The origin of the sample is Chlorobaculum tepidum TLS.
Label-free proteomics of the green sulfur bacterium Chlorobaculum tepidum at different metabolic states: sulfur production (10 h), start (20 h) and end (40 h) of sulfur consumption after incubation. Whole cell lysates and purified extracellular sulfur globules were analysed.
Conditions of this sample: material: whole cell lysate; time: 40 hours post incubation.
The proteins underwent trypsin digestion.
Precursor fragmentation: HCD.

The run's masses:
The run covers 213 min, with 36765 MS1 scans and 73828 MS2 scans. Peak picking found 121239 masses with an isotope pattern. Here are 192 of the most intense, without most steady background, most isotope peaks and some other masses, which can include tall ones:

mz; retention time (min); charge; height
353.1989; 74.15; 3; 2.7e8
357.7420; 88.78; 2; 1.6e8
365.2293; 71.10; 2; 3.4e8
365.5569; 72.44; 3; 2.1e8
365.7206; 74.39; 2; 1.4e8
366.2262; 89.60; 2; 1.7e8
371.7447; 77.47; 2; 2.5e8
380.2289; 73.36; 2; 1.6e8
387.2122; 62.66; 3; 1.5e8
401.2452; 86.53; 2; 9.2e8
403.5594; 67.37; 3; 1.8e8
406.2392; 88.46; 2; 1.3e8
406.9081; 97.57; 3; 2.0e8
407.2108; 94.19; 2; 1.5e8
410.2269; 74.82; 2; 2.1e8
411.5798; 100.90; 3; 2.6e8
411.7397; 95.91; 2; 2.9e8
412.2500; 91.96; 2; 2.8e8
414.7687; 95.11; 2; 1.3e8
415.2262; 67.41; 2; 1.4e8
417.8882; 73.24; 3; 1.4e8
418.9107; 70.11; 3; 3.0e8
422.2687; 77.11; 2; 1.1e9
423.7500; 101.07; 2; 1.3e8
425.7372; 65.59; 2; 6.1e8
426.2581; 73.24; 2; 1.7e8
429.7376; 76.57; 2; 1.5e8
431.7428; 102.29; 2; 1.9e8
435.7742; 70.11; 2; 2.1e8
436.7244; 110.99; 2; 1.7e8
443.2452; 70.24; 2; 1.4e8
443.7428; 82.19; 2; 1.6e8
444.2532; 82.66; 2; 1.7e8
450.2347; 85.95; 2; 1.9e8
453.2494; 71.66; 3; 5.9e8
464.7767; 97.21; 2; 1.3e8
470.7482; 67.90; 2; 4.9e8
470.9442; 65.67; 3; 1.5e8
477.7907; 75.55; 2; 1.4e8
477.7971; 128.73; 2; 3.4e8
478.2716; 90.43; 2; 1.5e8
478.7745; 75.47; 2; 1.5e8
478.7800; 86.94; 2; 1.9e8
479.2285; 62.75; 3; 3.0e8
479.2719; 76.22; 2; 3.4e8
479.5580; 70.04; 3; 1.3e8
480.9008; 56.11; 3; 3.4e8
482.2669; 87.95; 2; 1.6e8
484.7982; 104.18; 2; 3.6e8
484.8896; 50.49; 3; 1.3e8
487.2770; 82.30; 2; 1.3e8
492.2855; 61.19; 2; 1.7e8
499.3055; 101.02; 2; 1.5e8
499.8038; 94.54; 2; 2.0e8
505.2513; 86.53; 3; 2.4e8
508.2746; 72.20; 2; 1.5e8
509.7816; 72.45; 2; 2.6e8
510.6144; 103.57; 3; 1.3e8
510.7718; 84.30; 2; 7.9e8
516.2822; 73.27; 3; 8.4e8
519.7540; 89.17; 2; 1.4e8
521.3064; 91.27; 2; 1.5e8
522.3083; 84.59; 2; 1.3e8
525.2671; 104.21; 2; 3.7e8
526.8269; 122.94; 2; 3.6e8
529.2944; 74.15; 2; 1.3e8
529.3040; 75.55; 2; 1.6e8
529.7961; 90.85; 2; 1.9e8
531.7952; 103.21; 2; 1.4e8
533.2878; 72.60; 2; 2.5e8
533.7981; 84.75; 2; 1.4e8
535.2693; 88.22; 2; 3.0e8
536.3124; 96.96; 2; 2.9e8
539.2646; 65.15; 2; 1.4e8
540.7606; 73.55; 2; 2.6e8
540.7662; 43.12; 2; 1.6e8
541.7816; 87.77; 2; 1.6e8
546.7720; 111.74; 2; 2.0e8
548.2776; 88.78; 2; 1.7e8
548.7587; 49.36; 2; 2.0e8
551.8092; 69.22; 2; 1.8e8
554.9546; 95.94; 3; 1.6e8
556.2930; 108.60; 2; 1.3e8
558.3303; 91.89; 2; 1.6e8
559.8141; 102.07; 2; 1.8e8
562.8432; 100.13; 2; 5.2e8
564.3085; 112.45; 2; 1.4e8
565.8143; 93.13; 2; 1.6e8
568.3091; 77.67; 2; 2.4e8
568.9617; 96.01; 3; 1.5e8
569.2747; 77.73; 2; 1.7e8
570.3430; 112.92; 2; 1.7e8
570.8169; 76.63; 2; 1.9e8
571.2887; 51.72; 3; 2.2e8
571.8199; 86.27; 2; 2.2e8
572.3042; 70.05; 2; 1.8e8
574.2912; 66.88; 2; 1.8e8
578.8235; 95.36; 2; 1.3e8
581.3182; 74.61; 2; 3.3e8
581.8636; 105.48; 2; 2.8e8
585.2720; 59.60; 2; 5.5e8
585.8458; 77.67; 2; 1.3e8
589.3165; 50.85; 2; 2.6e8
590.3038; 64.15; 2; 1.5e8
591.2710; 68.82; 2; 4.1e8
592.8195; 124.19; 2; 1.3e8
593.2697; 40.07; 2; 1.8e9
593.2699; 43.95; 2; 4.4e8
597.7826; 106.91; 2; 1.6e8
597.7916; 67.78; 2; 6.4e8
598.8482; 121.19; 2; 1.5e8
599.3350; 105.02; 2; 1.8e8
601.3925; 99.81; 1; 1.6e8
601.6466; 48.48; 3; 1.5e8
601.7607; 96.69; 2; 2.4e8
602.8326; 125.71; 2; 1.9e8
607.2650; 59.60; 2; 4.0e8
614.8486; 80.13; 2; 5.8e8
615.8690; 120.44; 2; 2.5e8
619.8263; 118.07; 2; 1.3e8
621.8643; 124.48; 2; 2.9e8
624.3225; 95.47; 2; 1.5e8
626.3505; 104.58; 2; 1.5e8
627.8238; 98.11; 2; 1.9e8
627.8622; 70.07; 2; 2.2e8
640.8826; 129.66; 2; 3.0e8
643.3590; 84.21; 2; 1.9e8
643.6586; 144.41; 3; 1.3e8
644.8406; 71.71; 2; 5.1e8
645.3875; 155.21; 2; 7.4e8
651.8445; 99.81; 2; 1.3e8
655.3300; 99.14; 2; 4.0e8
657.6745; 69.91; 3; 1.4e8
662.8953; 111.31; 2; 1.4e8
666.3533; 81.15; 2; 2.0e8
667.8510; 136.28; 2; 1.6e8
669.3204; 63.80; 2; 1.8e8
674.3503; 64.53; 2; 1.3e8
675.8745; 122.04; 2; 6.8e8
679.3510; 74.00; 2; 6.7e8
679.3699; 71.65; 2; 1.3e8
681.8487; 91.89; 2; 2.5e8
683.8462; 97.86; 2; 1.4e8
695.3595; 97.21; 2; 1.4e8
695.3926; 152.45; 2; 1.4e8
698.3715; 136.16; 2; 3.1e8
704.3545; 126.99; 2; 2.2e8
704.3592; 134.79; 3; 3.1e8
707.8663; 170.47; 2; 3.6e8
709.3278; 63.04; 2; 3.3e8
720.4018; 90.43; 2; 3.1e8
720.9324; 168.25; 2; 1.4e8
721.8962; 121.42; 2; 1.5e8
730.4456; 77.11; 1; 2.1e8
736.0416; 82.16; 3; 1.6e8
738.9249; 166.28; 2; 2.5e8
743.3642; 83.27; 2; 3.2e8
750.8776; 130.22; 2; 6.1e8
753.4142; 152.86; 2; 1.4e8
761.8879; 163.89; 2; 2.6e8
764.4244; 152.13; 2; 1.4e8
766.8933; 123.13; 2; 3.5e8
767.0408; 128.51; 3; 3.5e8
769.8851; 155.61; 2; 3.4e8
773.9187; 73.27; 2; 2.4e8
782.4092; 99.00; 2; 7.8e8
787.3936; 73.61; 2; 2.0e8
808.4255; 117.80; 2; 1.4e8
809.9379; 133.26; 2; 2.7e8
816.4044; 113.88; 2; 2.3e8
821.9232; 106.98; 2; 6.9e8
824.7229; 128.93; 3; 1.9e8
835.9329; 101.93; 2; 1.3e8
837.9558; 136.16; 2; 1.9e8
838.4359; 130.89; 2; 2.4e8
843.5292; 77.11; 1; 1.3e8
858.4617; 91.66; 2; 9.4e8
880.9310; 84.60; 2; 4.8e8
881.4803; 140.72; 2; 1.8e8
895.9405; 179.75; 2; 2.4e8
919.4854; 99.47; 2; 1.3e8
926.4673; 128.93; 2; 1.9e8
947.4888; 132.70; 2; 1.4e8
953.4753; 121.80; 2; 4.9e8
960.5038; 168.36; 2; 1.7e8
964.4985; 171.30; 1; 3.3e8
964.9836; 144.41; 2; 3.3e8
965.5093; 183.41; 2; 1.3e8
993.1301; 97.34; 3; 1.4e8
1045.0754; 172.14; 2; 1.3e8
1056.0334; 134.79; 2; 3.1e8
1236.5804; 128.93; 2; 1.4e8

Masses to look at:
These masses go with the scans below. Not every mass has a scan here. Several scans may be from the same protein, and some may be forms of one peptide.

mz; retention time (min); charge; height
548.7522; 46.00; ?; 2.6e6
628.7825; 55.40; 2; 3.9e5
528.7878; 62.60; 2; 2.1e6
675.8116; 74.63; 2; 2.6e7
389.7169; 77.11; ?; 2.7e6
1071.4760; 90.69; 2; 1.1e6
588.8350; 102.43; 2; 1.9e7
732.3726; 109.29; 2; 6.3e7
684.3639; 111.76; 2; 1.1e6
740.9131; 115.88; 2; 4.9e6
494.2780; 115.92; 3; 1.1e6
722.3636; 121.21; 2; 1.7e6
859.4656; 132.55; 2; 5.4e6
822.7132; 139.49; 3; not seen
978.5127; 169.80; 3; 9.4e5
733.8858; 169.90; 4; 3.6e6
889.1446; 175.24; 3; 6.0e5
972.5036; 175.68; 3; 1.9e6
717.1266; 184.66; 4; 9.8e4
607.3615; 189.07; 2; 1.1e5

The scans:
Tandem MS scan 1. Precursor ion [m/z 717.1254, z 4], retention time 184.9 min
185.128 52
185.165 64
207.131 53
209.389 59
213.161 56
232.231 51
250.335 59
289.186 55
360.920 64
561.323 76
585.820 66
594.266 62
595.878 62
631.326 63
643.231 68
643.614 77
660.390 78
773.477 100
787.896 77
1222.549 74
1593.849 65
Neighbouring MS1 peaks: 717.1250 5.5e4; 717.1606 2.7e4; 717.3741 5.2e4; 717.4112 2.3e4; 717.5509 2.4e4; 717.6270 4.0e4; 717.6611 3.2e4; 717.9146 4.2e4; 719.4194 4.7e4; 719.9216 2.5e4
Labelled peaks: none
Leading candidate: unknown

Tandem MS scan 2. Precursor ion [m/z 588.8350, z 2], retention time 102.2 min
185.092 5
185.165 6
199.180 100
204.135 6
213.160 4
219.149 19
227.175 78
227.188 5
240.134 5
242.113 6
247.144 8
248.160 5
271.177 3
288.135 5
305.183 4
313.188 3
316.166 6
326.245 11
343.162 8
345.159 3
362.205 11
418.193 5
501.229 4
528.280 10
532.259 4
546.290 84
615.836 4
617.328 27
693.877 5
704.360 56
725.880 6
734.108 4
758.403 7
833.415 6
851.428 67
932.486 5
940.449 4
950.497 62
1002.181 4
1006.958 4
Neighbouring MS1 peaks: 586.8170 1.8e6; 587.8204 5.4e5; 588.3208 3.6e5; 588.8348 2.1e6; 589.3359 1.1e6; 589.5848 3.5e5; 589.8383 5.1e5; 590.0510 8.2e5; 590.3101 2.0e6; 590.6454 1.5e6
Labelled peaks: 204.135 (y2 +GK), 305.183 (y3 +T), 362.205 (y4 +G), 546.290 (y6 +PS), 617.328 (y7 +A), 704.360 (y8 +S), 851.428 (y9 +F), 950.497 (y10 +V), 227.175 (b2 +LI), 326.245 (b3 +V), 528.280 (y6-18), 833.415 (y9-18), 932.486 (y10-18), 199.180 (a2), 185.092 (internal-PS), 185.165 (internal-IV-28), 213.160 (internal-IV), 219.149 (internal-VF-28), 242.113 (internal-PSG), 247.144 (internal-VF), 343.162 (internal-SAPS)
Leading candidate: LIVFSAPSGTGK
Match probability: 99%
Protein: Guanylate kinase (gmk, Q8KFS5)

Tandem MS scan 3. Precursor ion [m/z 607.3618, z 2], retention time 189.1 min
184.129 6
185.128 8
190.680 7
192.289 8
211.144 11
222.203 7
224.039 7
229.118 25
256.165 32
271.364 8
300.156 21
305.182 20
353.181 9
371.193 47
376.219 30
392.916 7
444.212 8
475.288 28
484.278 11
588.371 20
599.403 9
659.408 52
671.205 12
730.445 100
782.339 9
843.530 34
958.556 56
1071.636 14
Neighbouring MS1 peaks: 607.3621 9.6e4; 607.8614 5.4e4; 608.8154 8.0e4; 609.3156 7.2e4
Labelled peaks: 958.556 (y9), 185.128 (b2 +IA), 256.165 (b3 +A)
Leading candidate: IAAVVSAIVNEK
Match probability: 60%
Close rivals: none of these 40%
Protein: TIR domain protein (CT1466, Q8KCF6), if the peptide is right

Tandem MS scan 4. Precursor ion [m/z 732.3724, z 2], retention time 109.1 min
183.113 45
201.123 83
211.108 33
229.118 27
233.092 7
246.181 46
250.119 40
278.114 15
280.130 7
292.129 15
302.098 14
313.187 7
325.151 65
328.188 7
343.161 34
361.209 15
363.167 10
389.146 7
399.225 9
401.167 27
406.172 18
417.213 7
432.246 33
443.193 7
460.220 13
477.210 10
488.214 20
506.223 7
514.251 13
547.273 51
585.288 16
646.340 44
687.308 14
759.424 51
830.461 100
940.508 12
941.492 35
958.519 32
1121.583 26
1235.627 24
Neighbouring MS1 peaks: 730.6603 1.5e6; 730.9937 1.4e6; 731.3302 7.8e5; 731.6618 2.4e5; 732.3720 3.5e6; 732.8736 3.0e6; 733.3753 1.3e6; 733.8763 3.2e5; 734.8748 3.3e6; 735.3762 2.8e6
Labelled peaks: 399.225 (b4)
Leading candidate: EGLVENLEEYLR
Match probability: 25%
Close rivals: none of these 75%
Protein: ABC transporter, ATP-binding protein (CT1755, Q8KBN1), if the peptide is right

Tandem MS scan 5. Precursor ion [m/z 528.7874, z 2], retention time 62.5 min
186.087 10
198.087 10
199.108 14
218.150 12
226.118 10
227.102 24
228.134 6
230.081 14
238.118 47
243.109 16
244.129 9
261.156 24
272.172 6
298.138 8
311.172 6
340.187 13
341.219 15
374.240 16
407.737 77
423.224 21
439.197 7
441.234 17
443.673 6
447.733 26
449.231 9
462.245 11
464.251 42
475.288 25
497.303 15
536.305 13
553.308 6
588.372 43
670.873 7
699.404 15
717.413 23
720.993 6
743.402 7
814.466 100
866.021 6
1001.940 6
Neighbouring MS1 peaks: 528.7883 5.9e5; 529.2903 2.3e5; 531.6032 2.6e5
Labelled peaks: 261.156 (y2 +NK), 374.240 (y3 +I), 475.288 (y4 +T), 588.372 (y5 +L), 717.413 (y6 +E), 814.466 (y7 +P), 407.737 (y7^2), 243.109 (b3 +GAN), 244.129 (y2-17), 699.404 (y6-18), 186.087 (internal-AN), 199.108 (internal-PE-28), 227.102 (internal-PE), 228.134 (internal-IN), 340.187 (internal-PEL), 441.234 (internal-PELT)
Leading candidate: GANPELTINK
Match probability: 99%
Protein: Lipoprotein (CT1380, Q8KCN3)

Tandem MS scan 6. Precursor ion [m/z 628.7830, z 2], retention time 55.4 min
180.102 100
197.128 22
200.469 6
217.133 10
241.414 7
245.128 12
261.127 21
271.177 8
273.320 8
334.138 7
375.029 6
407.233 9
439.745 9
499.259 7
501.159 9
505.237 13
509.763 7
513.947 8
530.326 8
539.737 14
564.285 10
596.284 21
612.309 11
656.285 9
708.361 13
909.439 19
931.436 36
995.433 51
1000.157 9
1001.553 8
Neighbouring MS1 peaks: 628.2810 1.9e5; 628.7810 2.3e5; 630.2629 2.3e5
Labelled peaks: none
Leading candidate: unidentified

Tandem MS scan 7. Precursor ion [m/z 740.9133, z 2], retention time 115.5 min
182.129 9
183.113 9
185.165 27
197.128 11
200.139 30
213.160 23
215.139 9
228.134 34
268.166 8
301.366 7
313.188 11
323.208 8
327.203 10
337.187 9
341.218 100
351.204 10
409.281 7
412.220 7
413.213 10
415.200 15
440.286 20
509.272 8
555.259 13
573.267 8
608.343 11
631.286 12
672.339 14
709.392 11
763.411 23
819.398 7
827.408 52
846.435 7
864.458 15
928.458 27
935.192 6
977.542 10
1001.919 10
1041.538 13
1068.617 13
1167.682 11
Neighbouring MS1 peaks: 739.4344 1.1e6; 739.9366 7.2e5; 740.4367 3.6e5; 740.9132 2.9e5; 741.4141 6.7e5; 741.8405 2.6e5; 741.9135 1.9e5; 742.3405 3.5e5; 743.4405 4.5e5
Labelled peaks: 413.213 (y4), 631.286 (y6 +AM(ox)), 827.408 (y8 +PV), 928.458 (y9 +T), 1041.538 (y10 +L), 213.160 (b2 +LV), 341.218 (b3 +Q), 440.286 (b4 +V), 1068.617 (b10), 763.411 (y8-64), 864.458 (y9-64), 977.542 (y10-64), 323.208 (b3-18), 185.165 (a2), 197.128 (internal-PV), 200.139 (internal-VQ-28), 215.139 (internal-LT), 228.134 (internal-VQ), 268.166 (internal-PVA), 327.203 (internal-VQV), 415.200 (internal-PVAM(ox)), 573.267 (internal-PVAM(ox)SA)
Leading candidate: LVQVLTPVAM(ox)SAVH
Match probability: 99%
Protein: NADH dehydrogenase I, subunit 4 (ndhD, Q8KEB4)

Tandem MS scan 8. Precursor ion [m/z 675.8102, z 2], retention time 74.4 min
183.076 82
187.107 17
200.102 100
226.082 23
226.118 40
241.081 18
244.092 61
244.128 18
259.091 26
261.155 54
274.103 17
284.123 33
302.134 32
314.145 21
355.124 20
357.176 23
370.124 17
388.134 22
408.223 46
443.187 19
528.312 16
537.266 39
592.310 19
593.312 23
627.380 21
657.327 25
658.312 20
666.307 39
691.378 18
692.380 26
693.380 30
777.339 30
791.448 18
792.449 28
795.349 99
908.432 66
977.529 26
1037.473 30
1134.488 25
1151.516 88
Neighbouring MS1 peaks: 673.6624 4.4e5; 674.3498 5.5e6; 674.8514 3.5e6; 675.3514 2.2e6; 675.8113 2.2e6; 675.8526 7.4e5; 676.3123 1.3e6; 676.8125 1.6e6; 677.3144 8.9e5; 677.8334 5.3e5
Labelled peaks: 261.155 (y2 +NK), 408.223 (y3 +F), 537.266 (y4 +E), 666.307 (y5 +E), 795.349 (y6 +E), 908.432 (y7 +I), 1037.473 (y8 +E), 1151.516 (y9 +N), 200.102 (b2 +AQ), 314.145 (b3 +N), 443.187 (b4 +E), 244.128 (y2-17), 777.339 (y6-18), 1134.488 (y9-17), 183.076 (b2-17), 226.082 (internal-NE-18), 241.081 (internal-EE-18), 244.092 (internal-NE), 259.091 (internal-EE), 357.176 (internal-NEI), 370.124 (internal-EEE-18), 388.134 (internal-EEE)
Leading candidate: AQNEIEEEFNK
Match probability: 99%
Protein: Sec-independent protein translocase protein TatA (tatA, Q8KC14)

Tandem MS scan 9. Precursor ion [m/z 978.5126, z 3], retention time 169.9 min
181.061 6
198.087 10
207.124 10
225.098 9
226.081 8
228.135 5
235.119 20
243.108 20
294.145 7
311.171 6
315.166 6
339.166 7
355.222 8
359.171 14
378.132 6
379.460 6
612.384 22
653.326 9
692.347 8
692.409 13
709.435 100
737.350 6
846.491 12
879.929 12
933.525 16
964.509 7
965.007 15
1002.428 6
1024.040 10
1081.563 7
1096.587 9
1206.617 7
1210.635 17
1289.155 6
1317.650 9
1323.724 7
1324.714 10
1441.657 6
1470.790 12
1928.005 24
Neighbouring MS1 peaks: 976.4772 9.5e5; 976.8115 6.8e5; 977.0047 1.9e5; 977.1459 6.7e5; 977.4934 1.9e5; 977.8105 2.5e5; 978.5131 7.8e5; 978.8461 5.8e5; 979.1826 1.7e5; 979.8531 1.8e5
Labelled peaks: 612.384 (y5), 709.435 (y6 +P), 355.222 (y6^2), 846.491 (y7 +H), 933.525 (y8 +S), 1096.587 (y9 +Y), 1210.635 (y10 +N), 1323.724 (y11 +L), 1470.790 (y12 +F), 1928.005 (y16), 964.509 (y16^2), 1081.563 (y18^2 +PH), 1289.155 (y22^2), 243.108 (b2 +QN), 692.409 (y6-17), 1024.040 (y17-18^2), 225.098 (b2-18), 226.081 (b2-17), 339.166 (b3-17), 653.326 (b6-17), 207.124 (internal-PH-28), 228.135 (internal-NL), 235.119 (internal-PH), 315.166 (internal-NLS), 359.171 (internal-PFN), 692.347 (internal-PHPFNV), 965.007 (y16^2 13C)
Leading candidate: QNLSNLTPHPFNVFLNYSHPPVLQR with an M+1 precursor
Match probability: 99%
Protein: CAAX prenyl protease 1, putative (CT1509, Q8KCB5)

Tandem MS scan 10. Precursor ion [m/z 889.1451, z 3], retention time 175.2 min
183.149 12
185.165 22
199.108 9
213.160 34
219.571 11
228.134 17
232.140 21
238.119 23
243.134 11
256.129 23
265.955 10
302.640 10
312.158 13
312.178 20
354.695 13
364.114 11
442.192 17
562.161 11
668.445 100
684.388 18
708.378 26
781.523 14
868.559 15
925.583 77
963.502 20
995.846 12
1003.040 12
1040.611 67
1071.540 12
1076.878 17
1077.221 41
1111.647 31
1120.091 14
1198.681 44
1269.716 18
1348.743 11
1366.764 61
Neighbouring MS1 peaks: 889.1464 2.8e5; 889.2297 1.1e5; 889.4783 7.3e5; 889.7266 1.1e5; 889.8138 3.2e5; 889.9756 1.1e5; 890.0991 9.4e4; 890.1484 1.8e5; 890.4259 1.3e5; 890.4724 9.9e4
Labelled peaks: 232.140 (y2 +GR), 668.445 (y6), 781.523 (y7 +L), 868.559 (y8 +S), 925.583 (y9 +G), 1040.611 (y10 +D), 1111.647 (y11 +A), 1198.681 (y12 +S), 1269.716 (y13 +A), 1366.764 (y14 +P), 238.119 (internal-SAP-18), 243.134 (internal-EL), 256.129 (internal-SAP), 442.192 (internal-PASAD)
Leading candidate: FLQNGPELLESAPASADGSLPILLGR
Match probability: 90%
Protein: ABC transporter permease (CT1103, Q8KDE9)

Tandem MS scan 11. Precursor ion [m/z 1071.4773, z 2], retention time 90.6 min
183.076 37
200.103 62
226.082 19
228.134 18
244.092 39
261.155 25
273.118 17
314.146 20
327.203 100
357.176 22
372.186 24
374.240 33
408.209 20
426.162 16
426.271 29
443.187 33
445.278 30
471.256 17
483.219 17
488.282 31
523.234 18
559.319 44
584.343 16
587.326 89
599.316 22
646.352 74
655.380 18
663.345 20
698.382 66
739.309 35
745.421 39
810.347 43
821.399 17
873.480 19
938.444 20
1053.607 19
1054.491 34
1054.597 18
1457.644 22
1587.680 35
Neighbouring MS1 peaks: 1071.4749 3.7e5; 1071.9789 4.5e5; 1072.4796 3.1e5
Relative to scan 8, the neutral mass is about 791.33 Da heavier. Recurring here: scan 8's b2, b3 and b4. Moved by the same mass: that scan's y5 to 1457.644 (y13 here).
Labelled peaks: 408.209 (y4), 523.234 (y5 +D), 739.309 (y7 +TD), 810.347 (y8 +A), 938.444 (y9 +K), 1457.644 (y13), 200.103 (b2 +AQ), 314.146 (b3 +N), 443.187 (b4 +E), 183.076 (b2-17), 426.162 (b4-17), 357.176 (internal-NEI)
Leading candidate: AQNEIEEEFNKATDDSSSK
Match probability: 99%
Protein: Sec-independent protein translocase protein TatA (tatA, Q8KC14)

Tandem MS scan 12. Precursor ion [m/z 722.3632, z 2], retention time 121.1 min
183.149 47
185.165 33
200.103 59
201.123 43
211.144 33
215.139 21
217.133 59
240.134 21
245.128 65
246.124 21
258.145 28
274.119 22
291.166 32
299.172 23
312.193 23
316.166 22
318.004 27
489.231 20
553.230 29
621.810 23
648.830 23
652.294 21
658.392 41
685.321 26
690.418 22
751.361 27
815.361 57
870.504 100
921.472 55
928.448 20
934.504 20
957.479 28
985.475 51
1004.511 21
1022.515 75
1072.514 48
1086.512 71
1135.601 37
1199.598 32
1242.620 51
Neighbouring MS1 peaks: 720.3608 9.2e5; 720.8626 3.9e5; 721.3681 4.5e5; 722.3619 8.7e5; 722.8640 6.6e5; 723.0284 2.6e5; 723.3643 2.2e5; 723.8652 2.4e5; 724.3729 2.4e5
Labelled peaks: 291.166 (y3 +GSK), 553.230 (y5 +M(ox)D), 652.294 (y6 +V), 815.361 (y7 +Y), 928.448 (y8 +I), 985.475 (y9 +G), 1086.512 (y10 +T), 1199.598 (y11 +L), 648.830 (y12^2 +P), 245.128 (b2 +FP), 489.231 (y5-64), 751.361 (y7-64), 921.472 (y9-64), 1022.515 (y10-64), 1135.601 (y11-64), 217.133 (a2), 312.193 (internal-PLT)
Leading candidate: FPLTGIYVM(ox)DGSK
Match probability: 99%
Protein: CAAX prenyl protease 1, putative (CT1509, Q8KCB5)

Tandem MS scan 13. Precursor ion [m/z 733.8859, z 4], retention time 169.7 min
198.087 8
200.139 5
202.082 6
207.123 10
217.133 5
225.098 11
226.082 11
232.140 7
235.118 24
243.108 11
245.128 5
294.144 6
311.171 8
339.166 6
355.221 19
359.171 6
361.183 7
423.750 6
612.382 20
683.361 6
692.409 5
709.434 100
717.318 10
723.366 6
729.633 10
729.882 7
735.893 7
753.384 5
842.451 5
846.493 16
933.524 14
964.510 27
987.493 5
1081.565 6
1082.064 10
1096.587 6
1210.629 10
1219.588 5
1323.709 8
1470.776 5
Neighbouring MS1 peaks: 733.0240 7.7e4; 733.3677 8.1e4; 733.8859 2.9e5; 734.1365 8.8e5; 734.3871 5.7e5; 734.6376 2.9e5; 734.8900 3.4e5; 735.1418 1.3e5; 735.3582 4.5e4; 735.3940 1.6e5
Labelled peaks: 612.382 (y5), 709.434 (y6 +P), 355.221 (y6^2), 846.493 (y7 +H), 423.750 (y7^2), 933.524 (y8 +S), 1096.587 (y9 +Y), 1210.629 (y10 +N), 1323.709 (y11 +L), 1470.776 (y12 +F), 735.893 (y12^2), 842.451 (y14^2 +NV), 964.510 (y16^2 +PF), 1081.565 (y18^2 +PH), 243.108 (b2 +QN), 692.409 (y6-17), 225.098 (b2-18), 226.082 (b2-17), 339.166 (b3-17), 753.384 (b7-18), 987.493 (b9-18), 723.366 (b13-17^2), 729.633 (precursor-17^4), 202.082 (internal-SN), 207.123 (internal-PH-28), 217.133 (internal-PF-28), 235.118 (internal-PH), 245.128 (internal-PF), 359.171 (internal-PFN), 361.183 (internal-FNV), 729.882 (precursor-17^4 13C), 1082.064 (y18^2 13C)
Leading candidate: QNLSNLTPHPFNVFLNYSHPPVLQR
Match probability: 99%
Protein: CAAX prenyl protease 1, putative (CT1509, Q8KCB5)

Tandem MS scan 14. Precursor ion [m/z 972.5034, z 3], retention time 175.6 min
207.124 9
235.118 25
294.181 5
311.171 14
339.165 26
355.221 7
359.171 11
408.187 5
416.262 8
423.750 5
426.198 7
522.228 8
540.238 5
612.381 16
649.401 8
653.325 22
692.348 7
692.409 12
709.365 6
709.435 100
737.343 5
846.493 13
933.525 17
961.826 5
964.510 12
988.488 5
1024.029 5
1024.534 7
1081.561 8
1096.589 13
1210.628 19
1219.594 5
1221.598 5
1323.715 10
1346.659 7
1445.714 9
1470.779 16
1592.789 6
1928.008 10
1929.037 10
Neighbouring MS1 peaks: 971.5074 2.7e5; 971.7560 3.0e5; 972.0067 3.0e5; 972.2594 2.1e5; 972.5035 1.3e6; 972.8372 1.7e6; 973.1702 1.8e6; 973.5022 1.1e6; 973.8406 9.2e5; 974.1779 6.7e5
Compared with scan 13, this peptide measures about 17.03 Da lighter. Shared peaks include that scan's y7^2, y8, y9, y10, y11, y12, y16^2 and y18^2.
Labelled peaks: 416.262 (y3 +LQR), 612.381 (y5 +PV), 709.435 (y6 +P), 355.221 (y6^2), 846.493 (y7 +H), 423.750 (y7^2), 933.525 (y8 +S), 1096.589 (y9 +Y), 1210.628 (y10 +N), 1323.715 (y11 +L), 1470.779 (y12 +F), 1928.008 (y16), 964.510 (y16^2), 1081.561 (y18^2 +PH), 339.165 (b3 +(pyro)-QNL), 426.198 (b4 +S), 540.238 (b5 +N), 653.325 (b6 +L), 988.488 (b9 +TPH), 1445.714 (b13), 1592.789 (b14 +F), 692.409 (y6-17), 1024.029 (y17-18^2), 1024.534 (y17-17^2), 408.187 (b4-18), 522.228 (b5-18), 737.343 (b7-17), 311.171 (a3), 207.124 (internal-PH-28), 235.118 (internal-PH), 294.181 (internal-PPV), 359.171 (internal-PFN), 692.348 (internal-PHPFNV)
Leading candidate: (pyro)-QNLSNLTPHPFNVFLNYSHPPVLQR
Match probability: 99%
Protein: CAAX prenyl protease 1, putative (CT1509, Q8KCB5)

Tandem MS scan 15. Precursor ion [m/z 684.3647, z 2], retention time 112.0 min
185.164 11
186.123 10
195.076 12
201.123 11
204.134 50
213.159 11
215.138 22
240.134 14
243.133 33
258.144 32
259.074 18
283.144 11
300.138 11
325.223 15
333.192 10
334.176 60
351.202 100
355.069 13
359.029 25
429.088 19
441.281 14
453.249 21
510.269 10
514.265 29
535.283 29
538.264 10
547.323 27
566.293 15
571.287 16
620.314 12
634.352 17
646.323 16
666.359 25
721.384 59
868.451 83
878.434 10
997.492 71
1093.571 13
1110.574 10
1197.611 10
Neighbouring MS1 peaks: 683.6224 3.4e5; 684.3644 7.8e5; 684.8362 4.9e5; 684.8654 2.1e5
Labelled peaks: 535.283 (y5), 634.352 (y6 +V), 721.384 (y7 +S), 868.451 (y8 +F), 997.492 (y9 +E), 1110.574 (y10 +L), 1197.611 (y11 +S), 258.144 (b3 +LGS), 240.134 (b3-18), 334.176 (internal-FSV)
Leading candidate: LGSLEFSVSATTR
Match probability: 99%
Protein: Guanylate kinase (gmk, Q8KFS5)

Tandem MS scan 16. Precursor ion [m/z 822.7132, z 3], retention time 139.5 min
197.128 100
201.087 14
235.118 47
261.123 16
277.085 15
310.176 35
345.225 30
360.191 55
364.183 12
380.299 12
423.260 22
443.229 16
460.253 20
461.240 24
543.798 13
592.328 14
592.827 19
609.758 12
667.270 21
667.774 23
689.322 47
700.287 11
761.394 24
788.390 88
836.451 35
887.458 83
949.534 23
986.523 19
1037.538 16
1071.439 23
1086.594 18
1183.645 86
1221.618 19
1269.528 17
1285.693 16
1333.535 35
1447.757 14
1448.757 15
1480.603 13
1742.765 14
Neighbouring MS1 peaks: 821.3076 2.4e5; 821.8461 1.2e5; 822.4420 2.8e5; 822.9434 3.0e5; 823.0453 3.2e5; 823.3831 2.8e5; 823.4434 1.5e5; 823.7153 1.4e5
Labelled peaks: 345.225 (y3 +LGR), 460.253 (y4 +D), 689.322 (y6 +ND), 788.390 (y7 +V), 887.458 (y8 +V), 986.523 (y9 +V), 201.087 (b2 +AE), 1071.439 (b10), 609.758 (b11^2 +F), 1333.535 (b12 +D), 667.270 (b12^2), 1480.603 (b13 +F), 443.229 (y4-17), 461.240 (internal-DFVV), 667.774 (b12^2 13C)
Leading candidate: AEM(ox)ELSHAGEFDFVVVNDDLGR
Match probability: 90%
Protein: Guanylate kinase (gmk, Q8KFS5)

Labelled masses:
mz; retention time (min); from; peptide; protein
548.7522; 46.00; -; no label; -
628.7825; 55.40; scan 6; no label; -
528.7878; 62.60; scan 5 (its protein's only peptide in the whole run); GANPELTINK; Lipoprotein (Q8KCN3) (rests on one peptide)
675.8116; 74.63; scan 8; AQNEIEEEFNK; tatA
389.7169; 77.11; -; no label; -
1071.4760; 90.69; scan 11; AQNEIEEEFNKATDDSSSK; tatA
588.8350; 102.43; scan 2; LIVFSAPSGTGK; gmk
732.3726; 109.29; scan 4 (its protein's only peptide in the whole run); EGLVENLEEYLR (only a guess); ABC transporter, ATP-binding protein (Q8KBN1), if the peptide is right (rests on one peptide)
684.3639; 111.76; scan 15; LGSLEFSVSATTR; gmk
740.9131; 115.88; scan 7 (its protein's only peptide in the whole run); LVQVLTPVAM(ox)SAVH; ndhD (rests on one peptide)
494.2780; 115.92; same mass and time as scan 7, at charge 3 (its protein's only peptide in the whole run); LVQVLTPVAM(ox)SAVH; ndhD (rests on one peptide)
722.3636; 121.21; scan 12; FPLTGIYVM(ox)DGSK; CAAX prenyl protease 1, putative (Q8KCB5)
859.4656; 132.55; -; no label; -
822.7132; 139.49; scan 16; AEM(ox)ELSHAGEFDFVVVNDDLGR; gmk
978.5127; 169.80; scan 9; QNLSNLTPHPFNVFLNYSHPPVLQR with an M+1 precursor; CAAX prenyl protease 1, putative (Q8KCB5)
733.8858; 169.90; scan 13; QNLSNLTPHPFNVFLNYSHPPVLQR; CAAX prenyl protease 1, putative (Q8KCB5)
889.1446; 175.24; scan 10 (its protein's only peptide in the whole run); FLQNGPELLESAPASADGSLPILLGR; ABC transporter permease (Q8KDE9) (rests on one peptide)
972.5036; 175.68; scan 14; (pyro)-QNLSNLTPHPFNVFLNYSHPPVLQR; CAAX prenyl protease 1, putative (Q8KCB5)
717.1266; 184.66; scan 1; no label; -
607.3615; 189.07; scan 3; IAAVVSAIVNEK (uncertain); TIR domain protein (Q8KCF6), if the peptide is right

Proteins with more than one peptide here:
- Scans 2, 15 and 16: 3 peptides of Guanylate kinase (gmk, Q8KFS5). These scans cover residues 12-23, 34-46 and 158-179 of its 195 residues.
- Scans 8 and 11: 2 peptides of Sec-independent protein translocase protein TatA (tatA, Q8KC14). These scans cover residues 42-60 of its 67 residues.
- Scans 9, 12, 13 and 14: 2 peptides of CAAX prenyl protease 1, putative (CT1509, Q8KCB5). These scans cover residues 225-237 and 381-405 of its 415 residues.